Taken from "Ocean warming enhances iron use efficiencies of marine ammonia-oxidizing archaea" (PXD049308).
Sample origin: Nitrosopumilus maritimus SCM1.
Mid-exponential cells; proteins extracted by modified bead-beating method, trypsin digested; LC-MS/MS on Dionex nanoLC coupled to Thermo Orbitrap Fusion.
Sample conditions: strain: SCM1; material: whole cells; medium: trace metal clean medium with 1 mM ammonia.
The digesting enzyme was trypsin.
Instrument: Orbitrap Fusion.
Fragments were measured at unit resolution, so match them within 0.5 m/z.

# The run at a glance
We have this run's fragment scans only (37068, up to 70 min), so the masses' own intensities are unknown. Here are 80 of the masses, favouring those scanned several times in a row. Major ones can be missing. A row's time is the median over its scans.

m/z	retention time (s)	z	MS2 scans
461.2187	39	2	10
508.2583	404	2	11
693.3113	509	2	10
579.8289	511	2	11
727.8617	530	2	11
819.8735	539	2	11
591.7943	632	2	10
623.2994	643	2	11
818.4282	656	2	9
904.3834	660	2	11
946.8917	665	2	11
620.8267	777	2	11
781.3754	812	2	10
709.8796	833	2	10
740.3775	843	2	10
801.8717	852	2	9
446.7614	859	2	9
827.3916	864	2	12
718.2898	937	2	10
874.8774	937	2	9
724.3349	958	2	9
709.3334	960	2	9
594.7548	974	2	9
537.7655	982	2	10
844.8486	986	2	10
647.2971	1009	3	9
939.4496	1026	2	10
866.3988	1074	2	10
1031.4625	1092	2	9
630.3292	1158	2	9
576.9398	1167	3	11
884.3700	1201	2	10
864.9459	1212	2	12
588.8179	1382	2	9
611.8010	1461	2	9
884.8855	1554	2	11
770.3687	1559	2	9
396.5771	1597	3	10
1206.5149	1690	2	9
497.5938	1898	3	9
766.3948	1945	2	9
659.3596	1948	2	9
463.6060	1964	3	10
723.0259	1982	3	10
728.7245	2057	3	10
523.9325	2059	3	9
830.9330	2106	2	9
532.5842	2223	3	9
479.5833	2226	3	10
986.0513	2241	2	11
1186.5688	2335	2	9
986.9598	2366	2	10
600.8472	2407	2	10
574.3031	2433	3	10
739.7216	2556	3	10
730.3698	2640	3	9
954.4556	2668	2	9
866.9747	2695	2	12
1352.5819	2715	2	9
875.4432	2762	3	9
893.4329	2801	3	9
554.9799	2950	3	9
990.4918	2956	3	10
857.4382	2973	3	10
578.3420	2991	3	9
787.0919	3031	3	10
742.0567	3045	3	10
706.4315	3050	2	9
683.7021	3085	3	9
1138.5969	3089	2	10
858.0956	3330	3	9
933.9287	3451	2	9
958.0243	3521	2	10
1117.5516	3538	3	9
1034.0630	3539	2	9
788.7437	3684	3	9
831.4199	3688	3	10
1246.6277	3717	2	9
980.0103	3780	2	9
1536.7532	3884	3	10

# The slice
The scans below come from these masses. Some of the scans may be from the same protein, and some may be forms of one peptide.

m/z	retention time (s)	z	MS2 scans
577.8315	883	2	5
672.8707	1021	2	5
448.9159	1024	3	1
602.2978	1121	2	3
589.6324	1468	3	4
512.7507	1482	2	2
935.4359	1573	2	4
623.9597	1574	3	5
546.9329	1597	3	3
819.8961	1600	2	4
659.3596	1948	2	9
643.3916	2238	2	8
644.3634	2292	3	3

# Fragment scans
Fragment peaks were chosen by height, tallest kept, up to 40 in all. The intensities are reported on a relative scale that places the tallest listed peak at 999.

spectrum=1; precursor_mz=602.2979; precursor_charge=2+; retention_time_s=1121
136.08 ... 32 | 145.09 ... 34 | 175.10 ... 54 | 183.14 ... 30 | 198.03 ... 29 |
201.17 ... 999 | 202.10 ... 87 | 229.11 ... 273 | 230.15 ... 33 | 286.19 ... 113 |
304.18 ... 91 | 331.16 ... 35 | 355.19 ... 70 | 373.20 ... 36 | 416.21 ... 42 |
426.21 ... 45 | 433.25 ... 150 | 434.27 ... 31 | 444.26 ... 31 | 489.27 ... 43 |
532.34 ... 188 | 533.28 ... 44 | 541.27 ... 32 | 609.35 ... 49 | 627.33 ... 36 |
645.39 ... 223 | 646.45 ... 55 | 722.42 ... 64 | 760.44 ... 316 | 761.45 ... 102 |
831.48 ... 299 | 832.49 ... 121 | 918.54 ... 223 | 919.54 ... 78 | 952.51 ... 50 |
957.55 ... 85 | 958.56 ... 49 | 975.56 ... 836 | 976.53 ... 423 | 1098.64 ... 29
Proposed peptide: DLGSADLVEER
Estimated probability: 0.99
Protein: Thermosome (Nmar_1792, A9A3Y8)
Identified fragments:
- y1, 175.10
- y2, 304.18
- y3, 433.25
- y4, 532.34
- y5, 645.39
- y6, 760.44
- y7, 831.48
- y8, 918.54
- y9, 975.56
- b2, 229.11
- b3, 286.19
- b4, 373.20
- b5, 444.26
- y5-18, 627.33
- y9-18, 957.55
- b4-18, 355.19
- b5-18, 426.21
- b6-18, 541.27
- a2, 201.17
- y3+i, 434.27
- y4+i, 533.28
- y5+i, 646.45
- y6+i, 761.45
- y7+i, 832.49
- y8+i, 919.54
- y9+i, 976.53

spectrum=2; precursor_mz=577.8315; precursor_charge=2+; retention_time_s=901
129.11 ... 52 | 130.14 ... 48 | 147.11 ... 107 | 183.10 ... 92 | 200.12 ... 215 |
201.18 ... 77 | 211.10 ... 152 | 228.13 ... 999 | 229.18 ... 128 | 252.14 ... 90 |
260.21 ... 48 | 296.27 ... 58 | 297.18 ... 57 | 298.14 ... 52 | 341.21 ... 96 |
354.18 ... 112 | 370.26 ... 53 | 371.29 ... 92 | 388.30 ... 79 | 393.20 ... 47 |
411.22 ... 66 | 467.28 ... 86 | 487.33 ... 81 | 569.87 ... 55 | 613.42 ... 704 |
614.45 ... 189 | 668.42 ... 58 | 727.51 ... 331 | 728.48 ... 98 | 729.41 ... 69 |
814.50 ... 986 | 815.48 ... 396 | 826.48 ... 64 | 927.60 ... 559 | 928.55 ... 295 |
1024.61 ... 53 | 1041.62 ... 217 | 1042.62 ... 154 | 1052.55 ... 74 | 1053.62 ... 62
Proposed peptide: INISNPQQLK
Estimated probability: 0.99
Protein: Thermosome (Nmar_1792, A9A3Y8)
Identified fragments:
- y1, 147.11
- y2, 260.21
- y3, 388.30
- y5, 613.42
- y6, 727.51
- y7, 814.50
- y8, 927.60
- y9, 1041.62
- b2, 228.13
- b3, 341.21
- y1-18, 129.11
- y3-18, 370.26
- y3-17, 371.29
- y9-17, 1024.61
- b2-17, 211.10
- b4-17, 411.22
- a2, 200.12
- y5+i, 614.45
- y6+i, 728.48
- y7+i, 815.48
- y8+i, 928.55
- y9+i, 1042.62

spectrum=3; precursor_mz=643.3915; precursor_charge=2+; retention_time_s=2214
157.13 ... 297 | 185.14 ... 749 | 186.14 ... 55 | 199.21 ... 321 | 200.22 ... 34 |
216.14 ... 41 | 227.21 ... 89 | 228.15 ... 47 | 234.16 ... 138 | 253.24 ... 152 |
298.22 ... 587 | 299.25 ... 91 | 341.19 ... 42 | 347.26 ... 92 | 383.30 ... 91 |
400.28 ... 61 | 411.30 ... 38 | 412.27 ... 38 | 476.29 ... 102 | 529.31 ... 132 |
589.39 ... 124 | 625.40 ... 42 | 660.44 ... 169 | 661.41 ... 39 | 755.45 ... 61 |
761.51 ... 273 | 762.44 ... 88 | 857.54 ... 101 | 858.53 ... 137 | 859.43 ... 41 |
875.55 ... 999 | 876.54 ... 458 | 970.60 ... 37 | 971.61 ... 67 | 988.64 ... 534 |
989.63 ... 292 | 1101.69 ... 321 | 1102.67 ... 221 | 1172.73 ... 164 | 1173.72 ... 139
Proposed peptide: IALINTALEISK
Estimated probability: 0.99
Protein: Thermosome (Nmar_1792, A9A3Y8)
Identified fragments:
- y2, 234.16
- y3, 347.26
- y4, 476.29
- y5, 589.39
- y6, 660.44
- y7, 761.51
- y8, 875.55
- y9, 988.64
- y10, 1101.69
- y11, 1172.73
- b2, 185.14
- b3, 298.22
- b4, 411.30
- y2-18, 216.14
- y8-18, 857.54
- y8-17, 858.53
- y9-18, 970.60
- y9-17, 971.61
- a2, 157.13
- a4, 383.30
- y6+i, 661.41
- y7+i, 762.44
- y8-17+i, 859.43
- y8+i, 876.54
- y9+i, 989.63
- y10+i, 1102.67
- y11+i, 1173.72

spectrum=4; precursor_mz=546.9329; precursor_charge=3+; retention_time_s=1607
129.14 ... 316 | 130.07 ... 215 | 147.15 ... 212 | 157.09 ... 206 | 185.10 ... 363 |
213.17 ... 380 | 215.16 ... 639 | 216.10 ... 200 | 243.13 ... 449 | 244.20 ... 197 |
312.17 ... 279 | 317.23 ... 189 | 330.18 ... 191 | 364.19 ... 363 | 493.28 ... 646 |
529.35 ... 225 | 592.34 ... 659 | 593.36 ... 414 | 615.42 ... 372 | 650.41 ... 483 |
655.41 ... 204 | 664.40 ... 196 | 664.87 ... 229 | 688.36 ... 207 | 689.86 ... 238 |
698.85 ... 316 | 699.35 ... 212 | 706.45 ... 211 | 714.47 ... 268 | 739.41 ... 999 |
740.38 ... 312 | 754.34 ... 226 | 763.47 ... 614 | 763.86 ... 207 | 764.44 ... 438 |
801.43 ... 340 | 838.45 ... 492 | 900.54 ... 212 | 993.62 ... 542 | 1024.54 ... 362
Proposed peptide: IEEDKWVFVEGC(+57.02)K
Estimated probability: 0.99
Protein: Thermosome (Nmar_1792, A9A3Y8)
Identified fragments:
- y1, 147.15
- y3, 364.19
- y4, 493.28
- y5, 592.34
- y6, 739.41
- y7, 838.45
- y8, 1024.54
- y11^2, 698.85
- y12^2, 763.47
- b2, 243.13
- b5, 615.42
- b6, 801.43
- b7, 900.54
- y1-18, 129.14
- y11-18^2, 689.86
- a2, 215.16
- y6+i, 740.38

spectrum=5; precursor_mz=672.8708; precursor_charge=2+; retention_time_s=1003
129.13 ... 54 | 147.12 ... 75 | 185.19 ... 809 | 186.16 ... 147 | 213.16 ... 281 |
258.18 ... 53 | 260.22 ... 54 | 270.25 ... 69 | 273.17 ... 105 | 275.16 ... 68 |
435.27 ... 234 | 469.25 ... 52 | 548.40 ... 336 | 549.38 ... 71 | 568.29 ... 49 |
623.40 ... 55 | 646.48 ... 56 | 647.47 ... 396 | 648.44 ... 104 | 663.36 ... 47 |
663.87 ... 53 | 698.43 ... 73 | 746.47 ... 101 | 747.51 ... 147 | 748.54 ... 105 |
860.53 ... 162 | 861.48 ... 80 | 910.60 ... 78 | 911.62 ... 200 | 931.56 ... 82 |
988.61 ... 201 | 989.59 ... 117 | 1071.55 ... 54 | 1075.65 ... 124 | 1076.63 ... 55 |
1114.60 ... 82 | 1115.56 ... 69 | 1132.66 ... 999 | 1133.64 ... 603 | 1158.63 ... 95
Proposed peptide: VIGSGANVVLC(+57.02)QK
Estimated probability: 0.99
Protein: Thermosome (Nmar_1792, A9A3Y8)
Identified fragments:
- y1, 147.12
- y2, 275.16
- y3, 435.27
- y4, 548.40
- y5, 647.47
- y6, 746.47
- y7, 860.53
- y8, 931.56
- y9, 988.61
- y10, 1075.65
- y11, 1132.66
- y12^2, 623.40
- b2, 213.16
- b3, 270.25
- b8, 698.43
- b10, 910.60
- y1-18, 129.13
- y2-17, 258.18
- y11-18, 1114.60
- a2, 185.19
- parent-18^2, 663.87
- y4+i, 549.38
- y5+i, 648.44
- y7+i, 861.48
- y9+i, 989.59
- y10+i, 1076.63
- y11+i, 1133.64

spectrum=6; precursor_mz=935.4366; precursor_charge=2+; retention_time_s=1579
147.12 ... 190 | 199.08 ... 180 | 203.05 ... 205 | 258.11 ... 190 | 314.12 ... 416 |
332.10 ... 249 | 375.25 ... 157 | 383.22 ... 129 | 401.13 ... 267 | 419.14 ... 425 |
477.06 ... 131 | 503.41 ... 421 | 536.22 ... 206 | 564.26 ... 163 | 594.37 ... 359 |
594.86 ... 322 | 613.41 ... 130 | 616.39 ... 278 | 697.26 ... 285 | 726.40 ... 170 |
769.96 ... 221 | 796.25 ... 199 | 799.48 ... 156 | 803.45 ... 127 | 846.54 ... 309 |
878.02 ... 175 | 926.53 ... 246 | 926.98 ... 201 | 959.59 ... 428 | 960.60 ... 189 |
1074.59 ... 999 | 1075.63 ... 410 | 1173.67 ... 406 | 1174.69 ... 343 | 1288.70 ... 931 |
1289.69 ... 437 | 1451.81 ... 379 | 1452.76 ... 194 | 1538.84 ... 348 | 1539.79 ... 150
Proposed peptide: DSESYDVDIDDIKVEK
Estimated probability: 0.99
Protein: Thermosome (Nmar_1792, A9A3Y8)
Identified fragments:
- y1, 147.12
- y3, 375.25
- y4, 503.41
- y5, 616.39
- y7, 846.54
- y8, 959.59
- y9, 1074.59
- y10, 1173.67
- y11, 1288.70
- y12, 1451.81
- y12^2, 726.40
- y13, 1538.84
- y13^2, 769.96
- y15^2, 878.02
- b2, 203.05
- b3, 332.10
- b4, 419.14
- b6, 697.26
- b7, 796.25
- y2-18, 258.11
- b3-18, 314.12
- b4-18, 401.13
- b5-18, 564.26
- parent-18^2, 926.53
- y8+i, 960.60
- y9+i, 1075.63
- y10+i, 1174.69
- y11+i, 1289.69
- y12+i, 1452.76
- y13+i, 1539.79

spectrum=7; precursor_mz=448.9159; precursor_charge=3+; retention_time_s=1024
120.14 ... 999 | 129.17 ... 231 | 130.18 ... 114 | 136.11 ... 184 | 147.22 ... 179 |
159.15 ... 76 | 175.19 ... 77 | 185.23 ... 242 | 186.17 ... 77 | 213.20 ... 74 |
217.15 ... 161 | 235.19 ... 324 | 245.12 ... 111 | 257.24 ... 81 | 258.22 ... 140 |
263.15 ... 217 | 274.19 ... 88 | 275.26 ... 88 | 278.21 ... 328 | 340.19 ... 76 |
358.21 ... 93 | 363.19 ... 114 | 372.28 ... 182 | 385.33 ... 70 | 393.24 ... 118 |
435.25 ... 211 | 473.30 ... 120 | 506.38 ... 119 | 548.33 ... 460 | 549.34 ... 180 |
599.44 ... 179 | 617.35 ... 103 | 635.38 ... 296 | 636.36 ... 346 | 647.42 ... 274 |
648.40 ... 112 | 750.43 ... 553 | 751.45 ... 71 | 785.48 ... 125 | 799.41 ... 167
The same neutral mass as scan 5, in a different charge state and at about the same time. Recurring here: scan 5's b2, y1, y2, y3, y4 and y5.
Proposed peptide: VIGSGANVVLC(+57.02)QK
Estimated probability: 0.99
Protein: Thermosome (Nmar_1792, A9A3Y8)
Identified fragments:
- y1, 147.22
- y2, 275.26
- y3, 435.25
- y4, 548.33
- y5, 647.42
- b2, 213.20
- b7, 599.44
- y1-18, 129.17
- y2-18, 257.24
- y2-17, 258.22
- a2, 185.23
- y4+i, 549.34
- y5+i, 648.40

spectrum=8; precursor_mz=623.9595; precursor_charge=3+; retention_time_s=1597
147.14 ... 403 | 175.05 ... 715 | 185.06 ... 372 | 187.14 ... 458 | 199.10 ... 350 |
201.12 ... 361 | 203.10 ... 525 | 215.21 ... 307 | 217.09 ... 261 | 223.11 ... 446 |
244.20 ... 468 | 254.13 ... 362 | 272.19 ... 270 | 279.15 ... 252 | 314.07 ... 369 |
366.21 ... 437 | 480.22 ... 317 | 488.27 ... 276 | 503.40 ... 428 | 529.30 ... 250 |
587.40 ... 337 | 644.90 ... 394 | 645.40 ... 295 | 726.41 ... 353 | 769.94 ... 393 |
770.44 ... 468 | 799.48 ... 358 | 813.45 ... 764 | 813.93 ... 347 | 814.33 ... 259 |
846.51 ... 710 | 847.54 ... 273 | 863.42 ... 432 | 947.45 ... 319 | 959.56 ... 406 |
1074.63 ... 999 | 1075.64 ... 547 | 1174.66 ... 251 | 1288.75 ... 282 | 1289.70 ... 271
Same neutral mass as scan 6, at another charge and at about the same time. The peaks in common include scan 6's y1, y4, y7, y8, y9, y11, y12^2 and y13^2.
Proposed peptide: DSESYDVDIDDIKVEK
Estimated probability: 0.99
Protein: Thermosome (Nmar_1792, A9A3Y8)
Identified fragments:
- y1, 147.14
- y4, 503.40
- y6^2, 366.21
- y7, 846.51
- y8, 959.56
- y8^2, 480.22
- y9, 1074.63
- y10^2, 587.40
- y11, 1288.75
- y11^2, 644.90
- y12^2, 726.41
- y13^2, 769.94
- b2, 203.10
- b2-18, 185.06
- a2, 175.05
- y7+i, 847.54
- y9+i, 1075.64
- y11+i, 1289.70

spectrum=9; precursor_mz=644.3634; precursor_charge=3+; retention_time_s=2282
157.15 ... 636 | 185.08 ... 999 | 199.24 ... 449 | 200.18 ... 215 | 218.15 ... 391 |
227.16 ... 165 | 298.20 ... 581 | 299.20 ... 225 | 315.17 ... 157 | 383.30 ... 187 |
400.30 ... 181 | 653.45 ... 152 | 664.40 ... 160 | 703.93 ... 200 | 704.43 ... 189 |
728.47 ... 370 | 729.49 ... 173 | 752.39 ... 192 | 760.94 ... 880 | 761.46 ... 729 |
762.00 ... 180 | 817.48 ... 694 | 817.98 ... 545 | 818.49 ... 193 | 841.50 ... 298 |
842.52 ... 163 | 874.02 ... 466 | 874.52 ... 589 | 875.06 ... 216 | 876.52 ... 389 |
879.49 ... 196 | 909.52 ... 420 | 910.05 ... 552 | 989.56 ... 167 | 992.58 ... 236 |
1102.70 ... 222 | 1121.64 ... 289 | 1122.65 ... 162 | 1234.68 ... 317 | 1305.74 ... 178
Relative to scan 3, this peptide measures about 645.30 Da heavier. Recurring here: scan 3's b2 and b3. Moved by the same mass: that scan's y2 to 879.49 (y8 here), y3 to 992.58 (y9 here), y4 to 1121.64 (y10 here), y5 to 1234.68 (y11 here), y6 to 1305.74 (y12 here).
Proposed peptide: IALINTALEISKTETDAK
Estimated probability: 0.99
Protein: Thermosome (Nmar_1792, A9A3Y8)
Identified fragments:
- y2, 218.15
- y6, 664.40
- y8, 879.49
- y9, 992.58
- y10, 1121.64
- y11, 1234.68
- y12, 1305.74
- y12^2, 653.45
- y13^2, 703.93
- y14^2, 760.94
- y15^2, 817.48
- y16^2, 874.02
- y17^2, 909.52
- b2, 185.08
- b3, 298.20
- y3-18, 315.17
- a2, 157.15
- a4, 383.30
- y10+i, 1122.65

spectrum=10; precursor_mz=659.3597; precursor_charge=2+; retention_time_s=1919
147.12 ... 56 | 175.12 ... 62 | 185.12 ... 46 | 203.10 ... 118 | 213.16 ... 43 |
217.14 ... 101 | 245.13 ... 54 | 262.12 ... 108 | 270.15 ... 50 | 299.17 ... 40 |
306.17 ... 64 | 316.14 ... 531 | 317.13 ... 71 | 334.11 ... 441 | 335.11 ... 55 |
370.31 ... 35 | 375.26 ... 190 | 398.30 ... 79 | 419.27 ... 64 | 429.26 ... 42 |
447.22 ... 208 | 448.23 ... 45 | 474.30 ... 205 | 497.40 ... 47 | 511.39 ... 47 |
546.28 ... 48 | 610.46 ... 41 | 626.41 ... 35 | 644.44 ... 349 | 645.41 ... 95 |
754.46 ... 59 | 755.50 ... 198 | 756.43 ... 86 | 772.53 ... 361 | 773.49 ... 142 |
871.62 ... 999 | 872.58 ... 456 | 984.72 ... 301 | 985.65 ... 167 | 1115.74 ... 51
Proposed peptide: DSMIVQGIVLDK
Estimated probability: 0.99
Protein: Thermosome (Nmar_1792, A9A3Y8)
Identified fragments:
- y1, 147.12
- y2, 262.12
- y3, 375.26
- y4, 474.30
- y6, 644.44
- y7, 772.53
- y8, 871.62
- y9, 984.72
- y10, 1115.74
- b2, 203.10
- b3, 334.11
- b4, 447.22
- b5, 546.28
- y2-17, 245.13
- y6-18, 626.41
- y7-18, 754.46
- y7-17, 755.50
- b2-18, 185.12
- b3-18, 316.14
- b4-18, 429.26
- a2, 175.12
- a3, 306.17
- a4, 419.27
- b4+i, 448.23
- y6+i, 645.41
- y7-17+i, 756.43
- y7+i, 773.49
- y8+i, 872.58
- y9+i, 985.65

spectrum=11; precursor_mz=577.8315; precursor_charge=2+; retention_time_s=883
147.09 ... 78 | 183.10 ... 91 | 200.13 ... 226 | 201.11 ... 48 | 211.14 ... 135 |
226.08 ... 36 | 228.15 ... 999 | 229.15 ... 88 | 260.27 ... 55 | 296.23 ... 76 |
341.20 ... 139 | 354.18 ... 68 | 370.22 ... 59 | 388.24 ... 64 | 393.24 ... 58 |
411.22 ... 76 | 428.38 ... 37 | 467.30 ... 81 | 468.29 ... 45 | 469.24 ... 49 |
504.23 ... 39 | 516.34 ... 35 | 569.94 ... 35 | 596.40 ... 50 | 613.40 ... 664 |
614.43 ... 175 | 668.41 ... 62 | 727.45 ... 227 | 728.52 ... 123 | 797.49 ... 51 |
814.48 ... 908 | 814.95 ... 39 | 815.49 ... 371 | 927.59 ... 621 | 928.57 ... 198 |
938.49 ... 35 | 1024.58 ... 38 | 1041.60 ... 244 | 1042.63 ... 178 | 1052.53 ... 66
Same precursor as scan 2 and at about the same time. The peaks in common include that scan's y1, y2, y3, y5, y6, y7, y8 and y9.
Proposed peptide: INISNPQQLK
Estimated probability: 0.99
Protein: Thermosome (Nmar_1792, A9A3Y8)
Identified fragments:
- y1, 147.09
- y2, 260.27
- y3, 388.24
- y4, 516.34
- y5, 613.40
- y6, 727.45
- y7, 814.48
- y8, 927.59
- y9, 1041.60
- b2, 228.15
- b3, 341.20
- b4, 428.38
- y3-18, 370.22
- y5-17, 596.40
- y7-17, 797.49
- y9-17, 1024.58
- b2-17, 211.14
- b4-17, 411.22
- a2, 200.13
- y5+i, 614.43
- y6+i, 728.52
- y8+i, 928.57
- y9+i, 1042.63

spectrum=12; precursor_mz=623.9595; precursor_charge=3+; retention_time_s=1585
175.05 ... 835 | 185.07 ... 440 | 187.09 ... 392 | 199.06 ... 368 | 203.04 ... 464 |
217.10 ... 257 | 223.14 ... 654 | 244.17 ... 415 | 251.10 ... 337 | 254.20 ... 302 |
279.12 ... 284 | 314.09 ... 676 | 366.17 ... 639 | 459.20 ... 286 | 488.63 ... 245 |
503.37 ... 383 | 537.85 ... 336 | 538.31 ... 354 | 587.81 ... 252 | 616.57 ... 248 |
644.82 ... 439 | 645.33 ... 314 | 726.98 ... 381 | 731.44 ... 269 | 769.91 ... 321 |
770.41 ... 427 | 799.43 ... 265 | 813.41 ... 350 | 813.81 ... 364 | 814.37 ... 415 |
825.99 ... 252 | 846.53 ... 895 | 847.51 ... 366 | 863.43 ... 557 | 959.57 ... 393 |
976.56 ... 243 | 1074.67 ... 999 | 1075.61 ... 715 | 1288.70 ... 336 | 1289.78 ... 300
Same precursor as scan 8 and at about the same time. The peaks in common include that scan's y4, y7, y8, y9, y10^2, y11, y11^2 and y13^2.
Proposed peptide: DSESYDVDIDDIKVEK
Estimated probability: 0.99
Protein: Thermosome (Nmar_1792, A9A3Y8)
Identified fragments:
- y4, 503.37
- y5, 616.57
- y6, 731.44
- y7, 846.53
- y8, 959.57
- y9, 1074.67
- y9^2, 537.85
- y10^2, 587.81
- y11, 1288.70
- y11^2, 644.82
- y13^2, 769.91
- b2, 203.04
- b2-18, 185.07
- a2, 175.05
- y7+i, 847.51
- y9+i, 1075.61
- y11+i, 1289.78

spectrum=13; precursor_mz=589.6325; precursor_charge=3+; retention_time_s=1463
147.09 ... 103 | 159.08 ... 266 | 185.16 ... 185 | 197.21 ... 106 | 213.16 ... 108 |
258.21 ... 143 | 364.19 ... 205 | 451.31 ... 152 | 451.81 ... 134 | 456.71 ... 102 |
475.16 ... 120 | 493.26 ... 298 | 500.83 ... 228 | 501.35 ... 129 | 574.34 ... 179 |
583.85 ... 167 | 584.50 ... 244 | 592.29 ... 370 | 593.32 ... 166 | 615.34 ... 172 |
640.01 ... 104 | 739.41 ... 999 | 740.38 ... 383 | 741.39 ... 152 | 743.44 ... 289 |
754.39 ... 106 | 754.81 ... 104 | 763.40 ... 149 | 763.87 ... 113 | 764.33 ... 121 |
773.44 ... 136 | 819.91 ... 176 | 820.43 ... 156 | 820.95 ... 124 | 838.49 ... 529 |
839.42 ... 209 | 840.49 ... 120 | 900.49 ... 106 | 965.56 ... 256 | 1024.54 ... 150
Relative to scan 4, the neutral mass is about 128.10 Da heavier. Shared peaks include that scan's y1, y3, y4, y5, y6, y7, y8 and y12^2. Shifted by that mass: scan 4's b5 to 743.44 (b6 here).
Proposed peptide: KIEEDKWVFVEGC(+57.02)K
Estimated probability: 0.99
Protein: Thermosome (Nmar_1792, A9A3Y8)
Identified fragments:
- y1, 147.09
- y3, 364.19
- y4, 493.26
- y5, 592.29
- y6, 739.41
- y7, 838.49
- y8, 1024.54
- y12^2, 763.40
- y13^2, 819.91
- b5, 615.34
- b6, 743.44
- y5-18, 574.34
- y12-18^2, 754.39
- parent-18^3, 583.85
- imm(W), 159.08
- y5+i, 593.32
- y6+i, 740.38
- y7+i, 839.42

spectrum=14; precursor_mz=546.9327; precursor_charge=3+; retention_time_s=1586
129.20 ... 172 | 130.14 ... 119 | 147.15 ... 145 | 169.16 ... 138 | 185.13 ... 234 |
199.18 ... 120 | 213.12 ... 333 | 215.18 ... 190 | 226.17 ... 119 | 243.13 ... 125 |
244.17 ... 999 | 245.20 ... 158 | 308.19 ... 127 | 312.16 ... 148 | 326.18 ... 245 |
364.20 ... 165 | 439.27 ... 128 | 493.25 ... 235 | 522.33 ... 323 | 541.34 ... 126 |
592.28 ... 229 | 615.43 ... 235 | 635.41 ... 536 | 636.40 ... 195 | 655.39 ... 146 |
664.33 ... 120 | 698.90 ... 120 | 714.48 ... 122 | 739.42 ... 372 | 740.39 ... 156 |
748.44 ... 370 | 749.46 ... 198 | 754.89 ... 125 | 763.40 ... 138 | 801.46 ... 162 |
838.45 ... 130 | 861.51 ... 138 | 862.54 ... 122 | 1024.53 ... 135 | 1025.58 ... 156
The same precursor as scan 4 and at about the same time. The peaks in common include that scan's y3, y4, y5, y6, y7, y8, y11^2 and y12^2.
Proposed peptide: IEEDKWVFVEGC(+57.02)K
Estimated probability: 0.99
Protein: Thermosome (Nmar_1792, A9A3Y8)
Identified fragments:
- y1, 147.15
- y3, 364.20
- y4, 493.25
- y5, 592.28
- y6, 739.42
- y7, 838.45
- y8, 1024.53
- y11^2, 698.90
- y12^2, 763.40
- b2, 243.13
- b4^2, 244.17
- b5, 615.43
- b5^2, 308.19
- b6, 801.46
- y1-18, 129.20
- a2, 215.18
- parent-18^3, 541.34
- y6+i, 740.39

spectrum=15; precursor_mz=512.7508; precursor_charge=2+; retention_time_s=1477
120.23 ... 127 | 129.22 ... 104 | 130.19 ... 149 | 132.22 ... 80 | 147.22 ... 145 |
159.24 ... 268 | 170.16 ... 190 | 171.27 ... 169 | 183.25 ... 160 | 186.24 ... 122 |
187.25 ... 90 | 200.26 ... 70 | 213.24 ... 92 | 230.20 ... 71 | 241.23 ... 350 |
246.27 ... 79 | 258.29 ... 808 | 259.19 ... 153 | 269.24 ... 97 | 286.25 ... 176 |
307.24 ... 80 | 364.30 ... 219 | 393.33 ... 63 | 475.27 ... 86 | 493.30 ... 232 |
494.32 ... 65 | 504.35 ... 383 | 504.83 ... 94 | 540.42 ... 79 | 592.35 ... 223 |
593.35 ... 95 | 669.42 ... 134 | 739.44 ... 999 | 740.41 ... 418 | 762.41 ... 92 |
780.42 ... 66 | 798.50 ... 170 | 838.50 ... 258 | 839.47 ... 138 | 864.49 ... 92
Against scan 14, the neutral mass is about 614.29 Da lighter. Recurring here: scan 14's y1, y3, y4, y5, y6 and y7.
Proposed peptide: WVFVEGC(+57.02)K
Estimated probability: 0.99
Protein: Thermosome (Nmar_1792, A9A3Y8)
Identified fragments:
- y1, 147.22
- y2, 307.24
- y3, 364.30
- y4, 493.30
- y5, 592.35
- y6, 739.44
- y7, 838.50
- b2, 286.25
- y1-18, 129.22
- y1-17, 130.19
- y4-18, 475.27
- b2-17, 269.24
- a2, 258.29
- imm(F), 120.23
- y4+i, 494.32
- y5+i, 593.35
- y6+i, 740.41
- y7+i, 839.47

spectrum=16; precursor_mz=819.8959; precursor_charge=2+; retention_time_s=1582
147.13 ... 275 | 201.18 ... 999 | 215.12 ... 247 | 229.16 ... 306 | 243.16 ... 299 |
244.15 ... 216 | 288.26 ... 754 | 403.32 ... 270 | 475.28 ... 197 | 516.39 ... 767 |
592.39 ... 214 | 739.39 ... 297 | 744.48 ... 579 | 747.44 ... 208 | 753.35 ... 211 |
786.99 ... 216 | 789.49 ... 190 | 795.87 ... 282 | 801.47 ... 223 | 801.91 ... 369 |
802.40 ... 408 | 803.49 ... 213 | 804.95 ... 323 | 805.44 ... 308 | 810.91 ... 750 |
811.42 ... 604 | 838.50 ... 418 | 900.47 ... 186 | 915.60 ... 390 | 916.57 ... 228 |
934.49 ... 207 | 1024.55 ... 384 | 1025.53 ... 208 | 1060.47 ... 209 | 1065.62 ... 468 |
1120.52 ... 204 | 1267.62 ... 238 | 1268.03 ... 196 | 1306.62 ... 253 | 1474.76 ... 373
Same neutral mass as scan 4, in a different charge state and at about the same time. The peaks in common include that scan's b2, b6, b7, y1, y5, y6, y7 and y8.
Proposed peptide: IEEDKWVFVEGC(+57.02)K
Estimated probability: 0.99
Protein: Thermosome (Nmar_1792, A9A3Y8)
Identified fragments:
- y1, 147.13
- y5, 592.39
- y6, 739.39
- y7, 838.50
- y8, 1024.55
- y10, 1267.62
- b2, 243.16
- b6, 801.47
- b7, 900.47
- y4-18, 475.28
- b12-18, 1474.76
- a2, 215.12
- parent-18^2, 810.91
- y8+i, 1025.53

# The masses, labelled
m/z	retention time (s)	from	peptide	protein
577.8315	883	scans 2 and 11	INISNPQQLK	Thermosome (A9A3Y8)
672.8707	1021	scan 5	VIGSGANVVLC(+57.02)QK	Thermosome (A9A3Y8)
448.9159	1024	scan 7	VIGSGANVVLC(+57.02)QK	Thermosome (A9A3Y8)
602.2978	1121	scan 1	DLGSADLVEER	Thermosome (A9A3Y8)
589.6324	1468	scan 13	KIEEDKWVFVEGC(+57.02)K	Thermosome (A9A3Y8)
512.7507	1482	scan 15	WVFVEGC(+57.02)K	Thermosome (A9A3Y8)
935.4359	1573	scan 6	DSESYDVDIDDIKVEK	Thermosome (A9A3Y8)
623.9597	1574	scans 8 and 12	DSESYDVDIDDIKVEK	Thermosome (A9A3Y8)
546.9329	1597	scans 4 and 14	IEEDKWVFVEGC(+57.02)K	Thermosome (A9A3Y8)
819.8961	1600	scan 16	IEEDKWVFVEGC(+57.02)K	Thermosome (A9A3Y8)
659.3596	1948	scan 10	DSMIVQGIVLDK	Thermosome (A9A3Y8)
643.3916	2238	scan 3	IALINTALEISK	Thermosome (A9A3Y8)
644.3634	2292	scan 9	IALINTALEISKTETDAK	Thermosome (A9A3Y8)

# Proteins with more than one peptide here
- Scans 1, 2, 3, 4, 5, 6, 7, 8, 9, 10, 11, 12, 13, 14, 15 and 16: 10 peptides of Thermosome (Nmar_1792, A9A3Y8). These scans cover residues 193-208, 216-227, 243-270, 287-299 and 347-371 of its 570 residues.